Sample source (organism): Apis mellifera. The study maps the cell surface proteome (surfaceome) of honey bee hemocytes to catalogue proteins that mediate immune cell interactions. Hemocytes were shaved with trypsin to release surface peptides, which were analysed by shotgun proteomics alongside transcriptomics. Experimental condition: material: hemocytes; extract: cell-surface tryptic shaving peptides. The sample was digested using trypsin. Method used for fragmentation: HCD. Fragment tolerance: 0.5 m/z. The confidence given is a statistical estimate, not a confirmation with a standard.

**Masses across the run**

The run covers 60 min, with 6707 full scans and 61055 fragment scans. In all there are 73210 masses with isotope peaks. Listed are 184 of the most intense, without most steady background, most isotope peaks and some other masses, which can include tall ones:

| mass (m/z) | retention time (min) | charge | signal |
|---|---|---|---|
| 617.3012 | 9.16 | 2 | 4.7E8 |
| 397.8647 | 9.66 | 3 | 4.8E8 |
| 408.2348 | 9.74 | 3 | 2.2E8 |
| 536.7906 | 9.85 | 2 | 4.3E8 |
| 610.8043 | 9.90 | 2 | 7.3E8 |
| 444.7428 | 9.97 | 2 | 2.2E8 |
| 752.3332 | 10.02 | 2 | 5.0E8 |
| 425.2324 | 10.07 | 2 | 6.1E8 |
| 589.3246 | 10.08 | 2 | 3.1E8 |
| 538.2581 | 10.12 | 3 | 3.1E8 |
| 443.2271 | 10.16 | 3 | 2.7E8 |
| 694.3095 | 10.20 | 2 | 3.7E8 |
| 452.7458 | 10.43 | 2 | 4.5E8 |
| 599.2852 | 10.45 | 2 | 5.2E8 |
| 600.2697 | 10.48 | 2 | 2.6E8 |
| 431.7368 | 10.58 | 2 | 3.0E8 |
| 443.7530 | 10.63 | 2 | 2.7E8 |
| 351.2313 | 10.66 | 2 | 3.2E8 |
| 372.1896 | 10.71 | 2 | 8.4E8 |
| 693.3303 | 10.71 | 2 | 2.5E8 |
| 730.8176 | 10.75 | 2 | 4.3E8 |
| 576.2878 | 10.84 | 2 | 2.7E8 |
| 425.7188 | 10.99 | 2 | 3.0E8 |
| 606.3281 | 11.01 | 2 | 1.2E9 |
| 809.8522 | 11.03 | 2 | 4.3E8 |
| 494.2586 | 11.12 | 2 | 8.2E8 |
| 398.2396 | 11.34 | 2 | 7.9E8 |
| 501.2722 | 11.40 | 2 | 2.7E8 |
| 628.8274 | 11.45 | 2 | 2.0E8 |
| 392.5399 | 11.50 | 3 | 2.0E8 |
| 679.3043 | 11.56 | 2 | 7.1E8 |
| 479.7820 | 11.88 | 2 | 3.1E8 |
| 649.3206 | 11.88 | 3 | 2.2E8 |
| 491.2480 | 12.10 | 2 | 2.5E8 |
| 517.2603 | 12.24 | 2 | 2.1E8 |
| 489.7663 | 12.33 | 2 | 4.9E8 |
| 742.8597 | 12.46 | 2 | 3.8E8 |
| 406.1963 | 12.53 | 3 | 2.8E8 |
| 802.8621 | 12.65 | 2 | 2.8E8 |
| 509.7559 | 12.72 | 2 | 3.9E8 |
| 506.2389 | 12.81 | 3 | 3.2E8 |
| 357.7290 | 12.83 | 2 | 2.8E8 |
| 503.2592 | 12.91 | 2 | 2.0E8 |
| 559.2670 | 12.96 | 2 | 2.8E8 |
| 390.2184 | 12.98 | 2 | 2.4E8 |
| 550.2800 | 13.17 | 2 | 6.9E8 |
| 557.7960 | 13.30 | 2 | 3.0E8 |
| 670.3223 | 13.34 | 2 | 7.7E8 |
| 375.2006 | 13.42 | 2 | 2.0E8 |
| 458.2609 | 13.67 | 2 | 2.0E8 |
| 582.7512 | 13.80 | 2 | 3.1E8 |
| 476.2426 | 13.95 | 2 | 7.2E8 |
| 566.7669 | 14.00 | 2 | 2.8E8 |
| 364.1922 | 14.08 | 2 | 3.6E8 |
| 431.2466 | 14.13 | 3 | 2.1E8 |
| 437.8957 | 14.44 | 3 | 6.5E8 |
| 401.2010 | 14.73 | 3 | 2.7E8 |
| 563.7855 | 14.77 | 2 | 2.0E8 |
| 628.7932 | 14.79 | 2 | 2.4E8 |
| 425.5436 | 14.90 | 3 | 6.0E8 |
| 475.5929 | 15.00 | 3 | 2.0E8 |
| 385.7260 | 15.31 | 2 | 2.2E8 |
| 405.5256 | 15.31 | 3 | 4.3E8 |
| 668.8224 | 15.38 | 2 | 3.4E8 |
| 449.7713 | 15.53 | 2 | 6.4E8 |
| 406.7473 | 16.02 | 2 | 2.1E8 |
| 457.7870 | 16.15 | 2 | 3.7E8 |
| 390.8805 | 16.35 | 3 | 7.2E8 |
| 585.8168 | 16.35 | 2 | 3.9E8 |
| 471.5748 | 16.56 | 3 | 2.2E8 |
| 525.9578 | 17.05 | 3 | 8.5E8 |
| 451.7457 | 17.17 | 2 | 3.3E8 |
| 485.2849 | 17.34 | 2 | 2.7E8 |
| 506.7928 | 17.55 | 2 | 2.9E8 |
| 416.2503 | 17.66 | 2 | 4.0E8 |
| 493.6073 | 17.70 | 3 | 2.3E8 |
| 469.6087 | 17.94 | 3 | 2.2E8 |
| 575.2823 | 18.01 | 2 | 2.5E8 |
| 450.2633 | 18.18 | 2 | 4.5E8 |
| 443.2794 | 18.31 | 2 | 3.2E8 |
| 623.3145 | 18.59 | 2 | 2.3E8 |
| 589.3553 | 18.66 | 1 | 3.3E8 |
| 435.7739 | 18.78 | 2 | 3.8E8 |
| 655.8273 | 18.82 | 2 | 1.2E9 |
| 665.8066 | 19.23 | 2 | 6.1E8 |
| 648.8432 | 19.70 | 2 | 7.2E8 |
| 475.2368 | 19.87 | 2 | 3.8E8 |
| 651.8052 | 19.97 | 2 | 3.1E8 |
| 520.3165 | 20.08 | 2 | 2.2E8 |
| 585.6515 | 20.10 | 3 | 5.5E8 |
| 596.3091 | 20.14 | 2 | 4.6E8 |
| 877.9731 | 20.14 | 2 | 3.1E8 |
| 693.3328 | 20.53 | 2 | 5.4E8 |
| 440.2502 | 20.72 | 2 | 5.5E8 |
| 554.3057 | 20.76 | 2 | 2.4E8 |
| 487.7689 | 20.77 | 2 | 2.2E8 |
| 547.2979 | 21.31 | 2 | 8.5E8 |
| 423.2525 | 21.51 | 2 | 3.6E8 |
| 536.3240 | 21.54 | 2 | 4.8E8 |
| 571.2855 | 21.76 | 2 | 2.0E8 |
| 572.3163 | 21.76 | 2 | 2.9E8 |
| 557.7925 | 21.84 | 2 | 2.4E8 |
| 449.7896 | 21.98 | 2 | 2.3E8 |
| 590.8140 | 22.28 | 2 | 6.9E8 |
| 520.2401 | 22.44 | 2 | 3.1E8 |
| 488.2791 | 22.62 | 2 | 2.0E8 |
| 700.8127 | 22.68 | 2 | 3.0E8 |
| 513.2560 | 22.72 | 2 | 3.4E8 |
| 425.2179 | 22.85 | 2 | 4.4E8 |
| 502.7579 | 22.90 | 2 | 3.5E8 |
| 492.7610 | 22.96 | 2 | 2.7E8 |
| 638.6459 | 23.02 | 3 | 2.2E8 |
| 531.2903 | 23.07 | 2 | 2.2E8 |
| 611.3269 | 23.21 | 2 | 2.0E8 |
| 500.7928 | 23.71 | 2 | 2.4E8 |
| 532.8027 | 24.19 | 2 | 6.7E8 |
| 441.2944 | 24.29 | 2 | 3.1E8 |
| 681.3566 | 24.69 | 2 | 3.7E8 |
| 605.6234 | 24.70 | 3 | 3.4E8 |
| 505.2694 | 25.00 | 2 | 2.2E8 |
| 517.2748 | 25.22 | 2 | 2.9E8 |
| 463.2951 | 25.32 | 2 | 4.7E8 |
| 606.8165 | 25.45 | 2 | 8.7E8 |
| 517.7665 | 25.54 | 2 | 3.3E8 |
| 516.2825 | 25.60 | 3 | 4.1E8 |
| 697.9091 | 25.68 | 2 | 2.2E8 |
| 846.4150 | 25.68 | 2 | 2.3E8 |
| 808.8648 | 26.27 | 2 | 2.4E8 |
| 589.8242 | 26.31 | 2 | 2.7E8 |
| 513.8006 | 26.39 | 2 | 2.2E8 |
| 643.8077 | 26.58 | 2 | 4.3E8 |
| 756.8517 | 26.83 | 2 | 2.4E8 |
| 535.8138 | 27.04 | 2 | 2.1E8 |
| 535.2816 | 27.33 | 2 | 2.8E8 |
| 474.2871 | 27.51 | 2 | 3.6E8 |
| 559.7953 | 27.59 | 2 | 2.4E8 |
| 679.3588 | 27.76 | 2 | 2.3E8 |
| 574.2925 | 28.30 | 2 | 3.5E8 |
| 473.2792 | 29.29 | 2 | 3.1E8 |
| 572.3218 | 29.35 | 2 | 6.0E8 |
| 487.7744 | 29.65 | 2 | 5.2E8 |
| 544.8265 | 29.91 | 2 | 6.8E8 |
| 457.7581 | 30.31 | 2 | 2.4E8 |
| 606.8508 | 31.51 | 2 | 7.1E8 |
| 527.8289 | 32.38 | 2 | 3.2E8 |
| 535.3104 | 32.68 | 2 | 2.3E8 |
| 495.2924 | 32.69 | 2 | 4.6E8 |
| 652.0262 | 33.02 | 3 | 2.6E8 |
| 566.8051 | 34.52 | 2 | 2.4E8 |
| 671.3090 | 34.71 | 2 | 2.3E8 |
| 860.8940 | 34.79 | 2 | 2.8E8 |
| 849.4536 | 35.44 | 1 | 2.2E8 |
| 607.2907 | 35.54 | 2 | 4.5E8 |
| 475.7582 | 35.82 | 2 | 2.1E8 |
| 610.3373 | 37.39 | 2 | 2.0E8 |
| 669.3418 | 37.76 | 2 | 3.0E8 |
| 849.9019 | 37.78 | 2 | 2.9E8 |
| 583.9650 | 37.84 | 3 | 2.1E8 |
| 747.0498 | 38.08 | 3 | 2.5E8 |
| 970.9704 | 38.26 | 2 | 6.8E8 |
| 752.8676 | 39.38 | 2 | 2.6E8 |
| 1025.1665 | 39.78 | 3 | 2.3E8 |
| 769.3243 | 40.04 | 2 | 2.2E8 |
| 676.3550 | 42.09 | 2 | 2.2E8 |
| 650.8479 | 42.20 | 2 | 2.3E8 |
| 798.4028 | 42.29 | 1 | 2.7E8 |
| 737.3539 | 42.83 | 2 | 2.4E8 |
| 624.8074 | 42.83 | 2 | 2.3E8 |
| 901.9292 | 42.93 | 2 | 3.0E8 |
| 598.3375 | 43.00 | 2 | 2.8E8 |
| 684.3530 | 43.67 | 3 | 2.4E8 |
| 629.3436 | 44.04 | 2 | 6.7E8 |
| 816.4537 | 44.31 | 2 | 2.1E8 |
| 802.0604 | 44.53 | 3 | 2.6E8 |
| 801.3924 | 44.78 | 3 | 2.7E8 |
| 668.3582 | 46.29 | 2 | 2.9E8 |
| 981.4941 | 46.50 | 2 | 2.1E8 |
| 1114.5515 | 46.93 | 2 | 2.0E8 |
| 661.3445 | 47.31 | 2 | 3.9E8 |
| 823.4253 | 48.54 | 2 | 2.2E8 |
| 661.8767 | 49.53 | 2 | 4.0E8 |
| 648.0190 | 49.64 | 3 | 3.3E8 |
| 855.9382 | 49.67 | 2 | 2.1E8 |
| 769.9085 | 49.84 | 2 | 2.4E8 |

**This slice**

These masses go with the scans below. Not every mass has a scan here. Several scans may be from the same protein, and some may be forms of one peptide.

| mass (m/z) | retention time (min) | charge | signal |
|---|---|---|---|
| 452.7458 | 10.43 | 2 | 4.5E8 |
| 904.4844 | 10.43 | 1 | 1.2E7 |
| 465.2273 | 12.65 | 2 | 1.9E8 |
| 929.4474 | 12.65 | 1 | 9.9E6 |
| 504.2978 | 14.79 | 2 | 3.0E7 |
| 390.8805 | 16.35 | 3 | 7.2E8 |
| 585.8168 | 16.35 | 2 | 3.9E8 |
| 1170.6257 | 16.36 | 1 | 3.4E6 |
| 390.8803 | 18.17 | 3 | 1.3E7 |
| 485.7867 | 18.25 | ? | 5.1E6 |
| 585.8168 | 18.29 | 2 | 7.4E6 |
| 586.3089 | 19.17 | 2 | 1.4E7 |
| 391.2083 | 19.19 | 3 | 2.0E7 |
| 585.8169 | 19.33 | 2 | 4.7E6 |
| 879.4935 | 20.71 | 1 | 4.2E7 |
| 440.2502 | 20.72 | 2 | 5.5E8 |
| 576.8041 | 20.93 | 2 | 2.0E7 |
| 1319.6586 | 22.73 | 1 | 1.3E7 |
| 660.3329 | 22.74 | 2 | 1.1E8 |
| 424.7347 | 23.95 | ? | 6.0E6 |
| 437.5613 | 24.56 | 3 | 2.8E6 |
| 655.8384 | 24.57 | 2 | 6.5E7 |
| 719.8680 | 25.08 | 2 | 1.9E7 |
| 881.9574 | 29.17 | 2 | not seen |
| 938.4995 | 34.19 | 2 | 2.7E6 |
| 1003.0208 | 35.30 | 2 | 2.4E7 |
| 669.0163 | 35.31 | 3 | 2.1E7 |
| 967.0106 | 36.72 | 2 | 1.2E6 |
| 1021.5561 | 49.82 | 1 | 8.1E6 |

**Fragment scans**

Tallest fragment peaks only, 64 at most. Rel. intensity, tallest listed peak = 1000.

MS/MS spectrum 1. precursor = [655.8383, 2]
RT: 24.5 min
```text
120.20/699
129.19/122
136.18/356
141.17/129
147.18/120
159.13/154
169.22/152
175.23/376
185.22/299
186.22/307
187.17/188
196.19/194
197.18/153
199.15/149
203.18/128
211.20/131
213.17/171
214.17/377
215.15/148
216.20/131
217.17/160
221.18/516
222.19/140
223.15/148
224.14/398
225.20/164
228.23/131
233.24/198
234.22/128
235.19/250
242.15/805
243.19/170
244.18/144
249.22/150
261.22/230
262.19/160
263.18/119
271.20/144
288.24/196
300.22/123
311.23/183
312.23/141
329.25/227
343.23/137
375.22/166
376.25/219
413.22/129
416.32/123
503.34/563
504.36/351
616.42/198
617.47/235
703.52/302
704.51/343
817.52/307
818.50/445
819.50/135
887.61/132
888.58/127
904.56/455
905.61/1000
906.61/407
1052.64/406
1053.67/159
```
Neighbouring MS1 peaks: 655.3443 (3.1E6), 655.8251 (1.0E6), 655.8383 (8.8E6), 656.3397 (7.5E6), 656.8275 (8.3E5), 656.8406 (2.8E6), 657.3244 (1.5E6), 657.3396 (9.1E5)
Assigned peaks: 120.20 is F immonium | 141.17 is b2-H2O | 159.13 is b2 | 175.23 is y1 | 242.15 is b3-H2O | 271.20 is y2-NH3 | 288.24 is y2 | 416.32 is y3 | 503.34 is y4 | 616.42 is y5 | 703.52 is y6 | 817.52 is y7 | 904.56 is y8
Assignment: GTTFSNSISQLR
Match probability: 99%

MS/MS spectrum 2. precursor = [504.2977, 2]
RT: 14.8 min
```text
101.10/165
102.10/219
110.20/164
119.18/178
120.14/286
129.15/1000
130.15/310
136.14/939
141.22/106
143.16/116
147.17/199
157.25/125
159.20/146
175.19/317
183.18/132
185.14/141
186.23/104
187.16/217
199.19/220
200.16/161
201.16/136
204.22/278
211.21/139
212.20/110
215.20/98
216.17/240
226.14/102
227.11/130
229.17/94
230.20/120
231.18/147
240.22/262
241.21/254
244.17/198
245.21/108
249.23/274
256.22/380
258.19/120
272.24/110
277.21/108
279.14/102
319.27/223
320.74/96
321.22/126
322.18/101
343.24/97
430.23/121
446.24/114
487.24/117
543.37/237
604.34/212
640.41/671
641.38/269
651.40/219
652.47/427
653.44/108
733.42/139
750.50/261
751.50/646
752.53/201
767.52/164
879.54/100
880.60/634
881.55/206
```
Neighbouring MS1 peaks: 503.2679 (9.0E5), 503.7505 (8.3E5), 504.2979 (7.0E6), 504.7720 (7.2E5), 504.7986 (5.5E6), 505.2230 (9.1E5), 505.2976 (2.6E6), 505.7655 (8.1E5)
Assigned peaks: 101.10 is a1 | 136.14 is Y immonium | 175.19 is y1 | 230.20 is a2 | 240.22 is b2-H2O | 258.19 is b2 | 321.22 is y2-NH3 | 651.40 is y5 | 652.47 is b6-H2O | 750.50 is y6 | 879.54 is y7
Assignment: KEVSLLYR
Match probability: 99%

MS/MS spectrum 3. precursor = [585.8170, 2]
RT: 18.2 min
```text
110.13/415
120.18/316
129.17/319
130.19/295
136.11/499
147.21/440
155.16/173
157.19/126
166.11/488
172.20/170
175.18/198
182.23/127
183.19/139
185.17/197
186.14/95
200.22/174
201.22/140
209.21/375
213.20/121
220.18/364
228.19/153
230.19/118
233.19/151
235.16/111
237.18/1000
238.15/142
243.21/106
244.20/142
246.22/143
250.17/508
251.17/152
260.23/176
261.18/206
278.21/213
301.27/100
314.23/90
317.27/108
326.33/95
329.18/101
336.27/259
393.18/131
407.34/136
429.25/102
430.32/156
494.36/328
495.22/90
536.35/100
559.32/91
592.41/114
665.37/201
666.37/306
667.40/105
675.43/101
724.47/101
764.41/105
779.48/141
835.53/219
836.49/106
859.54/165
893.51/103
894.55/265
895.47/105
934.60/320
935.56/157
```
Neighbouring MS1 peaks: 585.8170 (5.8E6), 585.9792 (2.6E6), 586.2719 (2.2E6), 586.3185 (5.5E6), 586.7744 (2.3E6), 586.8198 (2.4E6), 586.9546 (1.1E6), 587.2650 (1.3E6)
Assigned peaks: 110.13 is H immonium | 120.18 is F immonium | 129.17 is y1-H2O | 147.21 is y1 | 209.21 is a2 | 237.18 is b2 | 243.21 is y2-NH3 | 260.23 is y2 | 336.27 is b3 | 407.34 is y3 | 536.35 is y9^2 | 592.41 is y5 | 764.41 is b7 | 835.53 is y7 | 836.49 is y7 M+1 | 893.51 is b8-H2O | 894.55 is b8-NH3 | 895.47 is b8-NH3 M+1 | 934.60 is y8 | 935.56 is y8 M+1
Assignment: VHVNEGQFLK
Match probability: 99%

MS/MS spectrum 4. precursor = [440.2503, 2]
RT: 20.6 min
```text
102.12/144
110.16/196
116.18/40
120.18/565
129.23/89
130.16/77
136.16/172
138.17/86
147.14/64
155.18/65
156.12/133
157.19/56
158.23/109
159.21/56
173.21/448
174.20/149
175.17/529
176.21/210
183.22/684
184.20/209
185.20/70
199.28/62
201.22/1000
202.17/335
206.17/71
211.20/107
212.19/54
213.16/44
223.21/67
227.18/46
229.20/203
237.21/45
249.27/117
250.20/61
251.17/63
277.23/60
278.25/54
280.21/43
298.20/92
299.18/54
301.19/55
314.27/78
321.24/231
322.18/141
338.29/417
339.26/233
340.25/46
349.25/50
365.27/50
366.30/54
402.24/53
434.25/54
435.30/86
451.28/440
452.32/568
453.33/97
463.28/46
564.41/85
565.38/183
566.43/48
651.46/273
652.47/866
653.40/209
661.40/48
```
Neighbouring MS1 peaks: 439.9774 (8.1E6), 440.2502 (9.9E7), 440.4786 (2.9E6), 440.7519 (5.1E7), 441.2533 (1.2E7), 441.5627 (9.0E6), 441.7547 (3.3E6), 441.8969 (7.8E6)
Assigned peaks: 102.12 is a1 | 136.16 is Y immonium | 158.23 is y1-NH3 | 175.17 is y1 | 201.22 is a2 | 211.20 is b2-H2O | 229.20 is b2 | 298.20 is b3-H2O | 321.24 is y2-NH3 | 338.29 is y2 | 451.28 is y3 | 564.41 is y4 | 651.46 is y5
Assignment: EVSLLYR
Match probability: 98%

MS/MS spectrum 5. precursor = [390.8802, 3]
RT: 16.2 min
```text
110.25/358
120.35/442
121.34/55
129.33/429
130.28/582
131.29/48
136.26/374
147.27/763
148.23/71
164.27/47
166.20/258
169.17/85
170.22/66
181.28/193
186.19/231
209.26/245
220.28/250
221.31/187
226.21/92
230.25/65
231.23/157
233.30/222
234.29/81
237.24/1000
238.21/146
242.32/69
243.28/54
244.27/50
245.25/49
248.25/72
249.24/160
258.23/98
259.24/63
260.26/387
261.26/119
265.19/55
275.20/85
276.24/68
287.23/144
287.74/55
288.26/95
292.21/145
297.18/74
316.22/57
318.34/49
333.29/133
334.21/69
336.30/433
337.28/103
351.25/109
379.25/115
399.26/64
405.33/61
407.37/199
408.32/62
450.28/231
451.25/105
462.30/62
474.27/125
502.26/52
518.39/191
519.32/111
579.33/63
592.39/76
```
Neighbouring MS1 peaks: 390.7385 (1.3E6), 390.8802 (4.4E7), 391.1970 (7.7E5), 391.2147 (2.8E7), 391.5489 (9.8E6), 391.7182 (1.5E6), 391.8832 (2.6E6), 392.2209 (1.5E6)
Same neutral mass as scan 3, in a different charge state, but 2 min earlier. The peaks in common include scan 3's b2, b3, y1, y2, y3 and y5.
Assigned peaks: 110.25 is H immonium | 120.35 is F immonium | 147.27 is y1 | 209.26 is a2 | 237.24 is b2 | 242.32 is y2-H2O | 260.26 is y2 | 336.30 is b3 | 407.37 is y3 | 408.32 is y3 M+1 | 450.28 is b4 | 518.39 is y4-NH3 | 579.33 is b5 | 592.39 is y5
Assignment: VHVNEGQFLK
Match probability: 99%

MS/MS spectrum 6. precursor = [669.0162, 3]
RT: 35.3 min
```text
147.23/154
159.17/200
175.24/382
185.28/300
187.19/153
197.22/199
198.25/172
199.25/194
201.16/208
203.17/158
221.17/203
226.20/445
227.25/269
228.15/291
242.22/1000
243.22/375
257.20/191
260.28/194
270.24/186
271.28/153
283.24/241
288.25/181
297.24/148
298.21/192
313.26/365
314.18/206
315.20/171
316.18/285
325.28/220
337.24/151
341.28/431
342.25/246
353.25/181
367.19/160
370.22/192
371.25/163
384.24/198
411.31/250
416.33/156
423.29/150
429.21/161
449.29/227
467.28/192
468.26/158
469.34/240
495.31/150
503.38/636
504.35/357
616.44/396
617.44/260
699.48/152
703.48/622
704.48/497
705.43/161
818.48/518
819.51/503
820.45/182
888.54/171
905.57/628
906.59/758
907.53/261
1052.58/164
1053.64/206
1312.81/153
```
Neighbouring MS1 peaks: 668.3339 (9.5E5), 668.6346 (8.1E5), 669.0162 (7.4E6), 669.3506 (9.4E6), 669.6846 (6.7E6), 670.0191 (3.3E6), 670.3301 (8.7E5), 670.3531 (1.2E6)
Relative to scan 1, this peptide measures about 694.36 Da heavier. The peaks in common include scan 1's y1, y2, y3, y4, y5 and y6.
Assigned peaks: 175.24 is y1 | 242.22 is b3 | 270.24 is y2-H2O | 288.25 is y2 | 313.26 is a4 | 341.28 is b4 | 416.33 is y3 | 469.34 is b5 | 503.38 is y4 | 616.44 is y5 | 703.48 is y6 | 818.48 is y7 | 888.54 is y8-NH3 | 905.57 is y8 | 1052.58 is y9
Assignment: AGLVQPQGTTFSN(deam)SISQLR
Match probability: 90%

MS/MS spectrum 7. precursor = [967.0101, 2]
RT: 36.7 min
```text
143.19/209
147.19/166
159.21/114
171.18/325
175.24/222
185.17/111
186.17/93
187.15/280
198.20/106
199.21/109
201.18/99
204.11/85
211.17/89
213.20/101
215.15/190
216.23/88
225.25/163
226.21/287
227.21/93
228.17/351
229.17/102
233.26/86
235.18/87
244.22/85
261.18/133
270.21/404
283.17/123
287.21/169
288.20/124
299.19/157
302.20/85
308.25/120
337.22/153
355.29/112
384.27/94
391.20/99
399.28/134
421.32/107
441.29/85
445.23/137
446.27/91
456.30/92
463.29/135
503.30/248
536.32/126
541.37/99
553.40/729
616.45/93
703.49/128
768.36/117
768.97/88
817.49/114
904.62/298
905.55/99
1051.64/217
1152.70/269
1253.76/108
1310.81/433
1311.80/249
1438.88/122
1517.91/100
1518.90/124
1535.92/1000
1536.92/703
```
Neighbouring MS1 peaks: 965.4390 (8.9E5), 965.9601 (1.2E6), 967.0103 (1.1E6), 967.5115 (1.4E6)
Relative to scan 1, this peptide measures about 622.34 Da heavier. Recurring here: scan 1's y1, y4, y5, y6, y7 and y8.
Assigned peaks: 143.19 is a2 | 171.18 is b2 | 175.24 is y1 | 270.21 is b3 | 399.28 is y3-NH3 | 503.30 is y4 | 616.45 is y5 | 703.49 is y6 | 817.49 is y7 | 904.62 is y8 | 905.55 is y8 M+1 | 1051.64 is y9 | 1152.70 is y10 | 1253.76 is y11 | 1310.81 is y12 | 1311.80 is y12 M+1 | 1438.88 is y13 | 1517.91 is b15 | 1535.92 is y14 | 1536.92 is y14 M+1
Assignment: GLVQPQGTTFSNSISQLR
Match probability: 99%

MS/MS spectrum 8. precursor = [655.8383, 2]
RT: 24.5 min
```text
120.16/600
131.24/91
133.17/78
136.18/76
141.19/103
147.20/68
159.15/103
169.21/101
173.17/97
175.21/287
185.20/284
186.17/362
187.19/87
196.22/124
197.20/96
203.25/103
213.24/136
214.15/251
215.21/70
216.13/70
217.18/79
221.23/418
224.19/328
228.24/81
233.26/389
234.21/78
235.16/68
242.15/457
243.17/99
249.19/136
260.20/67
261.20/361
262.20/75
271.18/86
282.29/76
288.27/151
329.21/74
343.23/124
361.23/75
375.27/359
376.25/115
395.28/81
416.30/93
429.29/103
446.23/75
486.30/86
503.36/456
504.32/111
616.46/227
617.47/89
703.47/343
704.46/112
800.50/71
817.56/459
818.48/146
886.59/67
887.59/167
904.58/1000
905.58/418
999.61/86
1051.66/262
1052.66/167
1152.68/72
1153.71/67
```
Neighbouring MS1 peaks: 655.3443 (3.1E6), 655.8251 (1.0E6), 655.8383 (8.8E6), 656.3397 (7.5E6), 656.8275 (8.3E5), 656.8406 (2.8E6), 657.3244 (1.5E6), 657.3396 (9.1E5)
Same precursor as scan 1 and at about the same time. The peaks in common include that scan's y1, y2, y3, y4, y5, y6, y7 and y8.
Assigned peaks: 120.16 is F immonium | 131.24 is a2 | 141.19 is b2-H2O | 159.15 is b2 | 175.21 is y1 | 242.15 is b3-H2O | 260.20 is b3 | 271.18 is y2-NH3 | 288.27 is y2 | 416.30 is y3 | 486.30 is y4-NH3 | 503.36 is y4 | 504.32 is y4 M+1 | 616.46 is y5 | 617.47 is y5 M+1 | 703.47 is y6 | 704.46 is y6 M+1 | 800.50 is y7-NH3 | 817.56 is y7 | 818.48 is y7 M+1 | 886.59 is y8-H2O | 887.59 is y8-NH3 | 904.58 is y8 | 905.58 is y8 M+1 | 1051.66 is y9 | 1052.66 is y9 M+1 | 1152.68 is y10
Assignment: GTTFSNSISQLR
Match probability: 99%

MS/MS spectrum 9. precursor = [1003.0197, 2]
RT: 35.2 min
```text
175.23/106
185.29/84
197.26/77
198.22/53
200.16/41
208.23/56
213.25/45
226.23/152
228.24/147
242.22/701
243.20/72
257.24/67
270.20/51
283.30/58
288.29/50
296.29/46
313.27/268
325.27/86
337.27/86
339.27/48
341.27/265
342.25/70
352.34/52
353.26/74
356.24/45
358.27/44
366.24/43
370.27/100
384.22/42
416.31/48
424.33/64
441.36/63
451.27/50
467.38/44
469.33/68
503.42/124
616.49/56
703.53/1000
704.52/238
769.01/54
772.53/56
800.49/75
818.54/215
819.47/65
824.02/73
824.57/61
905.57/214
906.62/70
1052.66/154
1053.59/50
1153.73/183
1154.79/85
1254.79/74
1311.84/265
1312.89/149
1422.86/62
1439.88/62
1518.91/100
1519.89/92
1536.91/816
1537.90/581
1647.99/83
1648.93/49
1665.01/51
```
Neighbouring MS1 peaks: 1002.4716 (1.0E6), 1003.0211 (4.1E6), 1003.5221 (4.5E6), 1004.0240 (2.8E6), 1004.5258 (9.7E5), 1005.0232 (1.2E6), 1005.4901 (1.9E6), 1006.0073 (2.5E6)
Same neutral mass as scan 6, in a different charge state and at about the same time. Shared peaks include that scan's y2, y3, y4, y5, y6, y7, y8 and y9.
Assigned peaks: 175.23 is y1 | 242.22 is b3 | 288.29 is y2 | 313.27 is a4 | 341.27 is b4 | 416.31 is y3 | 441.36 is a5 | 451.27 is b5-H2O | 469.33 is b5 | 503.42 is y4 | 616.49 is y5 | 703.53 is y6 | 704.52 is y6 M+1 | 769.01 is y14^2 | 800.49 is y7-H2O | 818.54 is y7 | 819.47 is y7 M+1 | 824.02 is y15-H2O^2 | 905.57 is y8 | 906.62 is y8 M+1 | 1052.66 is y9 | 1053.59 is y9 M+1 | 1153.73 is y10 | 1154.79 is y10 M+1 | 1254.79 is y11 | 1311.84 is y12 | 1312.89 is y12 M+1 | 1422.86 is y13-NH3 | 1439.88 is y13 | 1518.91 is y14-H2O | 1536.91 is y14 | 1537.90 is y14 M+1 | 1647.99 is y15-NH3 | 1648.93 is y15-NH3 M+1 | 1665.01 is y15
Assignment: AGLVQPQGTTFSN(deam)SISQLR
Match probability: 98%

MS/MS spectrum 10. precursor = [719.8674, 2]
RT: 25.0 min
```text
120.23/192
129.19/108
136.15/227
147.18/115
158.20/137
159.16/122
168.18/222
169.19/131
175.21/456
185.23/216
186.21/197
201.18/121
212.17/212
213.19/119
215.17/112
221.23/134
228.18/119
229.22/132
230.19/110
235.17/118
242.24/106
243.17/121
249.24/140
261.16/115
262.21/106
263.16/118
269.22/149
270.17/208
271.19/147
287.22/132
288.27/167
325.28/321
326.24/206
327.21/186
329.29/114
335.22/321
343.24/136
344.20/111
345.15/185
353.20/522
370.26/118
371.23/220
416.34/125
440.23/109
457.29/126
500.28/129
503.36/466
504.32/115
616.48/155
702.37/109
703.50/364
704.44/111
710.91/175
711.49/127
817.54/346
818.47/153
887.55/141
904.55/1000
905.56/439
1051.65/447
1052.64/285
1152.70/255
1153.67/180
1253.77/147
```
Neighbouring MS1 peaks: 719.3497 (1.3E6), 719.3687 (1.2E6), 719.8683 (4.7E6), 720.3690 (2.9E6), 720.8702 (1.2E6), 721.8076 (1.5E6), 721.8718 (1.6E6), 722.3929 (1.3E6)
Against scan 1, the neutral mass is about 128.06 Da heavier. The peaks in common include that scan's y1, y2, y3, y4, y5, y6, y7 and y8. Shifted by that mass: that scan's b2 to 287.22 (b3 here).
Assigned peaks: 120.23 is F immonium | 158.20 is a2 or y1-NH3 | 168.18 is b2-H2O | 175.21 is y1 | 186.21 is b2 | 269.22 is b3-H2O | 270.17 is b3-NH3 | 287.22 is b3 | 288.27 is y2 | 370.26 is b4-H2O | 371.23 is b4-NH3 | 416.34 is y3 | 503.36 is y4 | 504.32 is y4 M+1 | 616.48 is y5 | 703.50 is y6 | 704.44 is y6 M+1 | 710.91 is p-H2O^2 | 817.54 is y7 | 818.47 is y7 M+1 | 887.55 is y8-NH3 | 904.55 is y8 | 905.56 is y8 M+1 | 1051.65 is y9 | 1052.64 is y9 M+1 | 1152.70 is y10 | 1153.67 is y10 M+1 | 1253.77 is y11
Assignment: QGTTFSNSISQLR
Match probability: 99%

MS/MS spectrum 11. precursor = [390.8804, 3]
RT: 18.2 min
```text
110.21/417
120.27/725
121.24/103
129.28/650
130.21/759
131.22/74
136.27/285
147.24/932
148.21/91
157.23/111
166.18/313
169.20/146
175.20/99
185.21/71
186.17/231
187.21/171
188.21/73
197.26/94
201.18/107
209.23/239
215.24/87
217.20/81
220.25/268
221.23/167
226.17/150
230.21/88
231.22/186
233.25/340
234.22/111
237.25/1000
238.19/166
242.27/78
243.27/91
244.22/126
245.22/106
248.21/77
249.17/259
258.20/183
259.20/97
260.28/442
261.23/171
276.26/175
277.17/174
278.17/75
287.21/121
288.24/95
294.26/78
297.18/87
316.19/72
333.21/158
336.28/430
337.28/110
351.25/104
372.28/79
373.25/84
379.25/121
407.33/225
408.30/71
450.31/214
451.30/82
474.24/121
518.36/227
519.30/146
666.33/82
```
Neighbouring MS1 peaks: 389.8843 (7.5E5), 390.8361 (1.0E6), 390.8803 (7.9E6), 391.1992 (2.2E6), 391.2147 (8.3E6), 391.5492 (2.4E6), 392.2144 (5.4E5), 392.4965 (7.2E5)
The same neutral mass as scan 3, at another charge and at about the same time. Recurring here: that scan's b2, b3, y1, y2 and y3.
Assigned peaks: 110.21 is H immonium | 120.27 is F immonium | 147.24 is y1 | 209.23 is a2 | 237.25 is b2 | 242.27 is y2-H2O | 243.27 is y2-NH3 | 260.28 is y2 | 336.28 is b3 | 407.33 is y3 | 408.30 is y3 M+1 | 450.31 is b4 | 451.30 is b4 M+1 | 518.36 is y4-NH3
Assignment: VHVNEGQFLK
Match probability: 99%

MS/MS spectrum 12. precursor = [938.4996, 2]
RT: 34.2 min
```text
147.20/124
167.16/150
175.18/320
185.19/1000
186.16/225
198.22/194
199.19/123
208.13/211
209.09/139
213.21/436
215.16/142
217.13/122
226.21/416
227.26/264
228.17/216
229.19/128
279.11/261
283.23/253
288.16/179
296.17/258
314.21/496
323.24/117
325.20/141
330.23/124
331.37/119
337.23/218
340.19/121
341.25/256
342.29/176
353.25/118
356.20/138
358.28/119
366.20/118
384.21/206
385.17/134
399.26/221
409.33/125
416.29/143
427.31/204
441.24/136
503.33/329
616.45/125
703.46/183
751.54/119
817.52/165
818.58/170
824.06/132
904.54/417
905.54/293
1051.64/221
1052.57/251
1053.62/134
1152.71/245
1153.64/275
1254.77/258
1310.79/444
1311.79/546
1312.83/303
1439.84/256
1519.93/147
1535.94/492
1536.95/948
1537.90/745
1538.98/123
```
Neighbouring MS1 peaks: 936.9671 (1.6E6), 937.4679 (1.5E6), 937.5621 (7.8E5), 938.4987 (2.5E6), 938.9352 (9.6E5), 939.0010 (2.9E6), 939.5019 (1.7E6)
Relative to scan 7, this peptide measures about 57.02 Da lighter. Shared peaks include that scan's y5, y6, y7, y8, y9, y10, y12 and y14. Moved by the same mass: scan 7's b3 to 213.21 (b2 here).
Assigned peaks: 175.18 is y1 | 185.19 is a2 | 213.21 is b2 | 288.16 is y2 | 323.24 is b3-H2O | 341.25 is b3 | 399.26 is y3-NH3 | 416.29 is y3 | 503.33 is y4 | 616.45 is y5 | 703.46 is y6 | 817.52 is y7 | 904.54 is y8 | 905.54 is y8 M+1 | 1051.64 is y9 | 1152.71 is y10 | 1310.79 is y12 | 1535.94 is y14
Assignment: LVQPQGTTFSNSISQLR
Match probability: 99%

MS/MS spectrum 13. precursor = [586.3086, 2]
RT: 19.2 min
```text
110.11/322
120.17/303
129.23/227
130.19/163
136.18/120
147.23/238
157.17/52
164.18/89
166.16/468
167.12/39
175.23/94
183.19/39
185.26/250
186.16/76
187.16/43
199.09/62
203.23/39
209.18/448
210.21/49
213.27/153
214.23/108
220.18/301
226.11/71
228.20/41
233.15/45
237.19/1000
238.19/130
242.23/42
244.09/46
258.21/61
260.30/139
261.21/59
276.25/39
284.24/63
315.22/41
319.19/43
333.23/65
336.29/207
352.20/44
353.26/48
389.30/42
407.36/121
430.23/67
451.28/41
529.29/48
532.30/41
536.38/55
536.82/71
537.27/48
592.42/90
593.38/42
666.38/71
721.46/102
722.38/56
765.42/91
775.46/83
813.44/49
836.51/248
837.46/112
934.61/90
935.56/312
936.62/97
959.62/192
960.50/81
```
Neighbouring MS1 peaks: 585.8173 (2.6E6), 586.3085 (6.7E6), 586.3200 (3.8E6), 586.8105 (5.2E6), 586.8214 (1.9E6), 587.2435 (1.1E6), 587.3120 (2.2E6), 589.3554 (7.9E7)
Compared with scan 3, this peptide measures about 0.98 Da heavier. Shared peaks include scan 3's b2, b3, y1, y2, y3, y5 and y9^2.
Assigned peaks: 110.11 is H immonium | 120.17 is F immonium | 129.23 is y1-H2O | 147.23 is y1 | 209.18 is a2 | 237.19 is b2 | 242.23 is y2-H2O | 260.30 is y2 | 336.29 is b3 | 389.30 is y3-H2O | 407.36 is y3 | 451.28 is b4 | 536.82 is y9^2 | 592.42 is y5 | 593.38 is y5 M+1 | 721.46 is y6 | 722.38 is y6 M+1 | 765.42 is b7 | 836.51 is y7 | 837.46 is y7 M+1 | 935.56 is y8 | 936.62 is y8 M+1
Assignment: VHVN(deam)EGQFLK
Match probability: 90%
Other contenders: VHVNEGQ(deam)FLK (10%)
Too few site-determining ions to place the modification firmly.

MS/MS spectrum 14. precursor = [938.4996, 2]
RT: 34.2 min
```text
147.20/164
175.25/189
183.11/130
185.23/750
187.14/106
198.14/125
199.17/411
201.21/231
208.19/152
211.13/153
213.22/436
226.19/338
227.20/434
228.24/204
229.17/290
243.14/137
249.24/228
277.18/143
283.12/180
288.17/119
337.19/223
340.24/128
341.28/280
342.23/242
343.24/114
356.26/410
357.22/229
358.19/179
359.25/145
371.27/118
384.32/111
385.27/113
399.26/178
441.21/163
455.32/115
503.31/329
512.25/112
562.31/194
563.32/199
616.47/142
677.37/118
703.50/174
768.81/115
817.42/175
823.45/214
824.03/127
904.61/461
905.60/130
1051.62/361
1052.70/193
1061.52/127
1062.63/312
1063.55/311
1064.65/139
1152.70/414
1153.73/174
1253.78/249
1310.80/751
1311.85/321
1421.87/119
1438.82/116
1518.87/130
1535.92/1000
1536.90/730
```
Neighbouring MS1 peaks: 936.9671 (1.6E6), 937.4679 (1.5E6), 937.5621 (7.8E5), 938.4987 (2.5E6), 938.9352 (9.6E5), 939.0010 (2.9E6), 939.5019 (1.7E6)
The same precursor as scan 12 and at about the same time. The peaks in common include scan 12's y5, y6, y7, y8, y9, y10, y12 and y14.
Assigned peaks: 175.25 is y1 | 185.23 is a2 | 213.22 is b2 | 288.17 is y2 | 341.28 is b3 | 399.26 is y3-NH3 | 503.31 is y4 | 616.47 is y5 | 703.50 is y6 | 817.42 is y7 | 904.61 is y8 | 905.60 is y8 M+1 | 1051.62 is y9 | 1052.70 is y9 M+1 | 1152.70 is y10 | 1153.73 is y10 M+1 | 1253.78 is y11 | 1310.80 is y12 | 1311.85 is y12 M+1 | 1421.87 is y13-NH3 | 1438.82 is y13 | 1518.87 is y14-NH3 | 1535.92 is y14 | 1536.90 is y14 M+1
Assignment: LVQPQGTTFSNSISQLR
Match probability: 99%

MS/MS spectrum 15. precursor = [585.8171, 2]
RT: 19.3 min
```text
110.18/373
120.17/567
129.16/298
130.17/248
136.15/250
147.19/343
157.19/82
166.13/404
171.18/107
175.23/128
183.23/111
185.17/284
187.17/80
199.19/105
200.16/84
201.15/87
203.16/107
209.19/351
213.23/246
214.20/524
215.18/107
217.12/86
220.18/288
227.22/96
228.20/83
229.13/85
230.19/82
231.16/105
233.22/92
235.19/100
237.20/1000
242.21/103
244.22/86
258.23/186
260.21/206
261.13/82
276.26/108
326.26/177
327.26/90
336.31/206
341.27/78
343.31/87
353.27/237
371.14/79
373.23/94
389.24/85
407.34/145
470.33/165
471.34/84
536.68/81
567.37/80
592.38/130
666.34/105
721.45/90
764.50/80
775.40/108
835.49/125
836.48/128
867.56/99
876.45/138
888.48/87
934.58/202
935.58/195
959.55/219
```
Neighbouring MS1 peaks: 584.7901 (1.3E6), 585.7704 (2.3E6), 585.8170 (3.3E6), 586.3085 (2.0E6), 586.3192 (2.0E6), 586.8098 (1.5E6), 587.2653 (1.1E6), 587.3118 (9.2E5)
Same precursor as scan 3. Shared peaks include that scan's b3, b7, y1, y2, y3, y5, y7 and y8.
Assigned peaks: 110.18 is H immonium | 120.17 is F immonium | 129.16 is y1-H2O | 147.19 is y1 | 209.19 is a2 | 237.20 is b2 | 242.21 is y2-H2O | 260.21 is y2 | 336.31 is b3 | 407.34 is y3 | 592.38 is y5 | 721.45 is y6 | 764.50 is b7 | 835.49 is y7 | 934.58 is y8
Assignment: VHVNEGQFLK
Match probability: 99%

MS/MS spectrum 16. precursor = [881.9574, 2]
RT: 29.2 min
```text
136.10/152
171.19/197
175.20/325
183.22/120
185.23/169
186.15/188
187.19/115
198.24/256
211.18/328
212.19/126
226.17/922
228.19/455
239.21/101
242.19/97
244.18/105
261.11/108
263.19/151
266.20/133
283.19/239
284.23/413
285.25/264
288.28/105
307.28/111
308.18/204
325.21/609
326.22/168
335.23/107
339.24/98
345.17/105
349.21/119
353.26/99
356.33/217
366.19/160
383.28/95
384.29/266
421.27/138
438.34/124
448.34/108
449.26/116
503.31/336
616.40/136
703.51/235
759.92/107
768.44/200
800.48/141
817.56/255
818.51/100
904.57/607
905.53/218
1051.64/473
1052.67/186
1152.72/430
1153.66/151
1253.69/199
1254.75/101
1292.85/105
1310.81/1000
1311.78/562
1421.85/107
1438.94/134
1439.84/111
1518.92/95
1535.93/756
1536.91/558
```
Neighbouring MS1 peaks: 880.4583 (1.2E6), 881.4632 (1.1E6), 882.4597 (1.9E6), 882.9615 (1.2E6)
Relative to scan 12, this peptide measures about 113.08 Da lighter. Recurring here: that scan's y5, y6, y7, y8, y9, y10, y12 and y14. Moved by the same mass: that scan's b3 to 228.19 (b2 here).
Assigned peaks: 175.20 is y1 | 211.18 is b2-NH3 | 228.19 is b2 | 288.28 is y2 | 307.28 is b3-H2O | 308.18 is b3-NH3 | 325.21 is b3 | 503.31 is y4 | 616.40 is y5 | 703.51 is y6 | 768.44 is y14^2 | 800.48 is y7-NH3 | 817.56 is y7 | 818.51 is y7 M+1 | 904.57 is y8 | 905.53 is y8 M+1 | 1051.64 is y9 | 1052.67 is y9 M+1 | 1152.72 is y10 | 1153.66 is y10 M+1 | 1253.69 is y11 | 1254.75 is y11 M+1 | 1310.81 is y12 | 1311.78 is y12 M+1 | 1438.94 is y13 | 1439.84 is y13 M+1 | 1535.93 is y14 | 1536.91 is y14 M+1
Assignment: VQPQGTTFSNSISQLR
Match probability: 99%

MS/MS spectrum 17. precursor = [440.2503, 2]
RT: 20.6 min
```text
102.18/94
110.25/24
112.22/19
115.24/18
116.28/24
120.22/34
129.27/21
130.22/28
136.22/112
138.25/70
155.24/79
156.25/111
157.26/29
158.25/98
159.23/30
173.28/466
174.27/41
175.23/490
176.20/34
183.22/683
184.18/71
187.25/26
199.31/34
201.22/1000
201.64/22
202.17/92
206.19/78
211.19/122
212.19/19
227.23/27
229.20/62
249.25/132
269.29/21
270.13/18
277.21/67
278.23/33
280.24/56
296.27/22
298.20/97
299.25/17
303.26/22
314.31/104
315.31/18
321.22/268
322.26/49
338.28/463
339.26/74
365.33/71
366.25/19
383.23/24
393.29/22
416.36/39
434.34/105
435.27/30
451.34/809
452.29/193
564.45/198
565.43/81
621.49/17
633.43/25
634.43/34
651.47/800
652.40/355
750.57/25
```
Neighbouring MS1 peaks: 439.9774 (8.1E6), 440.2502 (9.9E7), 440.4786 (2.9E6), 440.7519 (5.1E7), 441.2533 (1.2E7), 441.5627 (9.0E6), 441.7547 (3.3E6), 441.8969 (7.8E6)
Same precursor as scan 4 and at about the same time. Shared peaks include that scan's b2, y1, y2, y3, y4 and y5.
Assigned peaks: 102.18 is a1 | 136.22 is Y immonium | 158.25 is y1-NH3 | 175.23 is y1 | 201.22 is a2 | 211.19 is b2-H2O | 229.20 is b2 | 298.20 is b3-H2O | 321.22 is y2-NH3 | 338.28 is y2 | 434.34 is y3-NH3 | 435.27 is y3-NH3 M+1 | 451.34 is y3 | 452.29 is y3 M+1 | 564.45 is y4 | 565.43 is y4 M+1 | 633.43 is y5-H2O | 634.43 is y5-NH3 | 651.47 is y5 | 652.40 is y5 M+1 | 750.57 is y6
Assignment: EVSLLYR
Match probability: 99%

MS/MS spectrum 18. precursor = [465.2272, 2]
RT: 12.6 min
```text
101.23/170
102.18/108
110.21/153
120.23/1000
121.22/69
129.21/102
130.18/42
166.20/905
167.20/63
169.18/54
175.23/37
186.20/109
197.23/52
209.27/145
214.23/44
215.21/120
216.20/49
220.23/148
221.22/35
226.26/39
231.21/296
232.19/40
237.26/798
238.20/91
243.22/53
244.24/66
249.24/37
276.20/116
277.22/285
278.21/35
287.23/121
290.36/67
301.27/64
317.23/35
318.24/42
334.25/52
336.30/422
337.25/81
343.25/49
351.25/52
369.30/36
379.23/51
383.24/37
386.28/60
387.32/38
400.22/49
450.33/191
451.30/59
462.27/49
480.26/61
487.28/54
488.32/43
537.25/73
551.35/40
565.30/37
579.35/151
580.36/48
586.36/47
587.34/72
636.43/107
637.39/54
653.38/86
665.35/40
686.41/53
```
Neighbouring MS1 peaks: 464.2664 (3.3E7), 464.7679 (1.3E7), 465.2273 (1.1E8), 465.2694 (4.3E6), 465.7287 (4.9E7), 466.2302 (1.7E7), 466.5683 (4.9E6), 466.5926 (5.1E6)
Relative to scan 5, this peptide measures about 241.18 Da lighter. Shared peaks include that scan's b2, b3, b4 and b5. Moved by the same mass: scan 5's y3 to 166.20 (y1 here), y5 to 351.25 (y3 here).
Assigned peaks: 110.21 is H immonium | 120.23 is F immonium | 166.20 is y1 | 209.27 is a2 | 220.23 is b2-NH3 | 237.26 is b2 | 276.20 is y2-H2O | 277.22 is y2-NH3 | 318.24 is b3-H2O | 334.25 is y3-NH3 | 336.30 is b3 | 351.25 is y3 | 450.33 is b4 | 451.30 is b4 M+1 | 462.27 is y4-H2O | 480.26 is y4 | 551.35 is a5 | 579.35 is b5 | 580.36 is b5 M+1 | 636.43 is b6 | 637.39 is b6 M+1
Assignment: VHVNEGQF
Match probability: 98%

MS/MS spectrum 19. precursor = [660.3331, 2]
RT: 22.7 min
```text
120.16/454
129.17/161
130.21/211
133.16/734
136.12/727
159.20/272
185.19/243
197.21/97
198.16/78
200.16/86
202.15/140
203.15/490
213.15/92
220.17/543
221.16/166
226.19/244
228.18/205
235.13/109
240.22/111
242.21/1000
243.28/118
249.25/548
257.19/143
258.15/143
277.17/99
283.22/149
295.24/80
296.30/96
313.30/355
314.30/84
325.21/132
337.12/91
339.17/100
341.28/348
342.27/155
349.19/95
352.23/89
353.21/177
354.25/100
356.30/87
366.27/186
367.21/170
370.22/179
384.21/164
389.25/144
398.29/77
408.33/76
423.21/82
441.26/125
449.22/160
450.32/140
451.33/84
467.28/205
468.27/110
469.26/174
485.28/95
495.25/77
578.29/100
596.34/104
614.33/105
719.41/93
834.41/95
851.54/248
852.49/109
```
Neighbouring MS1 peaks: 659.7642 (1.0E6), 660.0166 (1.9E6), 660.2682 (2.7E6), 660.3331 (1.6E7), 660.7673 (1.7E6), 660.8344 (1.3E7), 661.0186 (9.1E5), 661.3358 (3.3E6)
Compared with scan 9, the neutral mass is about 685.37 Da lighter. The peaks in common include that scan's b3, b4 and b5. Shifted by that mass: scan 9's y7 to 133.16 (y1 here), y8 to 220.17 (y2 here), y9 to 367.21 (y3 here), y10 to 468.27 (y4 here), y14 to 851.54 (y8 here).
Assigned peaks: 120.16 is F immonium | 129.17 is b2 | 133.16 is y1 | 202.15 is y2-H2O | 203.15 is y2-NH3 | 220.17 is y2 | 242.21 is b3 | 313.30 is a4 | 341.28 is b4 | 349.19 is y3-H2O | 367.21 is y3 | 441.26 is a5 | 468.27 is y4 | 469.26 is b5 | 851.54 is y8
Assignment: AGLVQPQGTTFSN
Match probability: 99%

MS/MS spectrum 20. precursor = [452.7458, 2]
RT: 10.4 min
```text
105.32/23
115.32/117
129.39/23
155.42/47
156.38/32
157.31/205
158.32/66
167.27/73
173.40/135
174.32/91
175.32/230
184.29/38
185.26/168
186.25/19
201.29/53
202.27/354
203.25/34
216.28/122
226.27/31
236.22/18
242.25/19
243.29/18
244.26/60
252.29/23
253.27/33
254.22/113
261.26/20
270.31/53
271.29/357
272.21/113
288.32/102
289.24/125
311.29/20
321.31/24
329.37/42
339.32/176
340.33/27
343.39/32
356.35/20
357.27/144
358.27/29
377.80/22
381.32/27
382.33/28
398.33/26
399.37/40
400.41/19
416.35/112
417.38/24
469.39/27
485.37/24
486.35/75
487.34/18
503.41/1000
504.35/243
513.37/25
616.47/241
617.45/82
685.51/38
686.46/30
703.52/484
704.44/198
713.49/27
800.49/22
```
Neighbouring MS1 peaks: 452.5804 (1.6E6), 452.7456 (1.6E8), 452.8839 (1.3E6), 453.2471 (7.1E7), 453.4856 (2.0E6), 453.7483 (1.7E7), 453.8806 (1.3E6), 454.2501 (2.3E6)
Compared with scan 1, the neutral mass is about 406.19 Da lighter. Recurring here: scan 1's y1, y2, y3, y4, y5 and y6.
Assigned peaks: 175.32 is y1 | 184.29 is b2-H2O | 185.26 is b2-NH3 | 202.27 is b2 | 252.29 is y4^2 | 261.26 is a3 | 270.31 is y2-H2O | 271.29 is b3-H2O or y2-NH3 | 288.32 is y2 | 289.24 is b3 | 398.33 is y3-H2O | 399.37 is y3-NH3 | 416.35 is y3 | 417.38 is y3 M+1 | 485.37 is y4-H2O | 486.35 is y4-NH3 | 487.34 is y4-NH3 M+1 | 503.41 is y4 | 504.35 is y4 M+1 | 616.47 is y5 | 685.51 is y6-H2O | 703.52 is y6 | 704.44 is y6 M+1 | 713.49 is b7-NH3 | 800.49 is y7-NH3
Assignment: SNSISQLR
Match probability: 99%

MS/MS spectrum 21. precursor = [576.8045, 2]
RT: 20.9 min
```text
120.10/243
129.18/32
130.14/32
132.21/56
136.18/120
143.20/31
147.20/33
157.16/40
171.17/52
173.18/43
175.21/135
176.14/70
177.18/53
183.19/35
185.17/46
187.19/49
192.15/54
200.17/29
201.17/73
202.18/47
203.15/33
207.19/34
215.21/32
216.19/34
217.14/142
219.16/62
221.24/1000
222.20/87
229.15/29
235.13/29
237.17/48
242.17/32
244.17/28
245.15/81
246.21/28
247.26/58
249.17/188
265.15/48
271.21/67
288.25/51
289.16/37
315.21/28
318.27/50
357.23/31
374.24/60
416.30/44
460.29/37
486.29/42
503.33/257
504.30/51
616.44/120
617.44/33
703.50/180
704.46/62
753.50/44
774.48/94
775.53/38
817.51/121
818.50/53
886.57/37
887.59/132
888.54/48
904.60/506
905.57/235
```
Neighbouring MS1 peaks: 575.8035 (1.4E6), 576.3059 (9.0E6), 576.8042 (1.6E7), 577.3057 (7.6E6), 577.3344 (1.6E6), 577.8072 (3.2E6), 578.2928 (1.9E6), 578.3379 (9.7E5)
Relative to scan 1, the neutral mass is about 158.07 Da lighter. The peaks in common include scan 1's y1, y2, y3, y4, y5, y6, y7 and y8.
Assigned peaks: 120.10 is F immonium | 157.16 is y1-H2O | 175.21 is y1 | 221.24 is a2 | 249.17 is b2 | 271.21 is y2-NH3 | 288.25 is y2 | 318.27 is b3-H2O | 416.30 is y3 | 486.29 is y4-NH3 | 503.33 is y4 | 504.30 is y4 M+1 | 616.44 is y5 | 617.44 is y5 M+1 | 703.50 is y6 | 704.46 is y6 M+1 | 817.51 is y7 | 818.50 is y7 M+1 | 886.57 is y8-H2O | 887.59 is y8-NH3 | 888.54 is y8-NH3 M+1 | 904.60 is y8 | 905.57 is y8 M+1
Assignment: TFSNSISQLR
Match probability: 99%

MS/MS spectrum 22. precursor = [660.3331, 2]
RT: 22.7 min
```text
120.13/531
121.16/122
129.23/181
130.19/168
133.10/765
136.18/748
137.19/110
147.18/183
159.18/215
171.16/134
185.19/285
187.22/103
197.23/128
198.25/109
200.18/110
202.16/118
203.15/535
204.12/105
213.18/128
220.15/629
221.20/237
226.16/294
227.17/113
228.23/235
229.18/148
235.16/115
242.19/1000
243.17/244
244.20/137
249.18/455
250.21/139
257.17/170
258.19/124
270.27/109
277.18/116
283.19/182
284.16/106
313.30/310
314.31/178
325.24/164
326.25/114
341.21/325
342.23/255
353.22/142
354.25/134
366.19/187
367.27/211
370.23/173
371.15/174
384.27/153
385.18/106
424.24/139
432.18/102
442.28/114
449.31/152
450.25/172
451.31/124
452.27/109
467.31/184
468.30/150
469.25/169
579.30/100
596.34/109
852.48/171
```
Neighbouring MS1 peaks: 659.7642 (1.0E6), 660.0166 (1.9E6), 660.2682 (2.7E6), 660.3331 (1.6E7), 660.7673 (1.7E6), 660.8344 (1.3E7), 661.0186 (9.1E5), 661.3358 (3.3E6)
Same precursor as scan 19 and at about the same time. Shared peaks include scan 19's b2, b3, b4, b5, y1, y2, y3 and y4.
Assigned peaks: 120.13 is F immonium | 129.23 is b2 | 133.10 is y1 | 202.16 is y2-H2O | 203.15 is y2-NH3 | 220.15 is y2 | 242.19 is b3 | 313.30 is a4 | 341.21 is b4 | 367.27 is y3 | 450.25 is y4-H2O | 468.30 is y4 | 469.25 is b5 | 852.48 is b9
Assignment: AGLVQPQGTTFSN
Match probability: 99%

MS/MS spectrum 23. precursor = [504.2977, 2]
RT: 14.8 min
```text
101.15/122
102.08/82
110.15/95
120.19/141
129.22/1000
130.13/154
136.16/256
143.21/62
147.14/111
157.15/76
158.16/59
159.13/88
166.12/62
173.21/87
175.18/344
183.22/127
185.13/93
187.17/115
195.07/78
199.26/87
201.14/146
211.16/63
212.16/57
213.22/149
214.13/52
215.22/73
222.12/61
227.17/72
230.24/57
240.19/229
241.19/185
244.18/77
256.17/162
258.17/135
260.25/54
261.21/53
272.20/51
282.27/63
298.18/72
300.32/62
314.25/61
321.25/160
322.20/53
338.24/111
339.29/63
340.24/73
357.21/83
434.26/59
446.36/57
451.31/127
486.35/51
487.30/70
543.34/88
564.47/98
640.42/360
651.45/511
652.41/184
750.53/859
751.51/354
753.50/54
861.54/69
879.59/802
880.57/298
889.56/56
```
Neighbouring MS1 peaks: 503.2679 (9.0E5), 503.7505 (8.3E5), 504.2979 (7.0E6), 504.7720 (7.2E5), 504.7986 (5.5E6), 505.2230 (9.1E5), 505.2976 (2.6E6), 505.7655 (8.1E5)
Same precursor as scan 2 and at about the same time. Shared peaks include scan 2's b2, y1, y5, y6 and y7.
Assigned peaks: 101.15 is a1 | 136.16 is Y immonium | 157.15 is y1-H2O | 175.18 is y1 | 230.24 is a2 | 240.19 is b2-H2O | 258.17 is b2 | 321.25 is y2-NH3 | 338.24 is y2 | 340.24 is b3-NH3 | 357.21 is b3 | 434.26 is y3-NH3 | 451.31 is y3 | 564.47 is y4 | 651.45 is y5 | 750.53 is y6 | 751.51 is y6 M+1 | 861.54 is y7-H2O | 879.59 is y7 | 880.57 is y7 M+1
Assignment: KEVSLLYR
Match probability: 99%

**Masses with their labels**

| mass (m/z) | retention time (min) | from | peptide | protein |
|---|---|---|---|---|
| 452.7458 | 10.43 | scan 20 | SNSISQLR | Hex110 |
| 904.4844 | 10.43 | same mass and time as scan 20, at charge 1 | SNSISQLR | Hex110 |
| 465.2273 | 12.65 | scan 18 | VHVNEGQF | Hex110 |
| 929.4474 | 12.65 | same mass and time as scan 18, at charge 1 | VHVNEGQF | Hex110 |
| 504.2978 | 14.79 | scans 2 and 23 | KEVSLLYR | Hex110 |
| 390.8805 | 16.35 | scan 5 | VHVNEGQFLK | Hex110 |
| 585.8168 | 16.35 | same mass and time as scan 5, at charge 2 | VHVNEGQFLK | Hex110 |
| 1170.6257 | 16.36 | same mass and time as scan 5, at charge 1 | VHVNEGQFLK | Hex110 |
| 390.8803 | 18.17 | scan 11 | VHVNEGQFLK | Hex110 |
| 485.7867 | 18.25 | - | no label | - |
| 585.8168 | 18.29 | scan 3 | VHVNEGQFLK | Hex110 |
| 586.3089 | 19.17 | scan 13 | VHVN(deam)EGQFLK (site uncertain) | Hex110 |
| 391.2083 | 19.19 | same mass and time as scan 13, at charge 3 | VHVN(deam)EGQFLK (site uncertain) | Hex110 |
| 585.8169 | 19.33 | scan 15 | VHVNEGQFLK | Hex110 |
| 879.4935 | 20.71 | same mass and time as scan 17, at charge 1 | EVSLLYR | Hex110 |
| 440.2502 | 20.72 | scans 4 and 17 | EVSLLYR | Hex110 |
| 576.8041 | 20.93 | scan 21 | TFSNSISQLR | Hex110 |
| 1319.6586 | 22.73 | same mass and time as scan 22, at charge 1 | AGLVQPQGTTFSN | Hex110 |
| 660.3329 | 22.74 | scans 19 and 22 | AGLVQPQGTTFSN | Hex110 |
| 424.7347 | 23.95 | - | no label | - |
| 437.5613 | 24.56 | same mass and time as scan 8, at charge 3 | GTTFSNSISQLR | Hex110 |
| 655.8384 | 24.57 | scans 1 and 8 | GTTFSNSISQLR | Hex110 |
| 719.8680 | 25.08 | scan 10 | QGTTFSNSISQLR | Hex110 |
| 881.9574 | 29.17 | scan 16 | VQPQGTTFSNSISQLR | Hex110 |
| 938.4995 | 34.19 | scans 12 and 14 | LVQPQGTTFSNSISQLR | Hex110 |
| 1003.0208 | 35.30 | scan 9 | AGLVQPQGTTFSN(deam)SISQLR | Hex110 |
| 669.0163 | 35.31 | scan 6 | AGLVQPQGTTFSN(deam)SISQLR | Hex110 |
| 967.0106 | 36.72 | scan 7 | GLVQPQGTTFSNSISQLR | Hex110 |
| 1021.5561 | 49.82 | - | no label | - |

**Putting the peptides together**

- Scans 1, 2, 3, 4, 5, 6, 7, 8, 9, 10, 11, 12, 13, 14, 15, 16, 17, 18, 19, 20, 21, 22 and 23: 13 peptides of Hexamerin 110 (Hex110, A0A7M6UMR7). These scans cover residues 83-109 and 129-138 of its 1010 residues.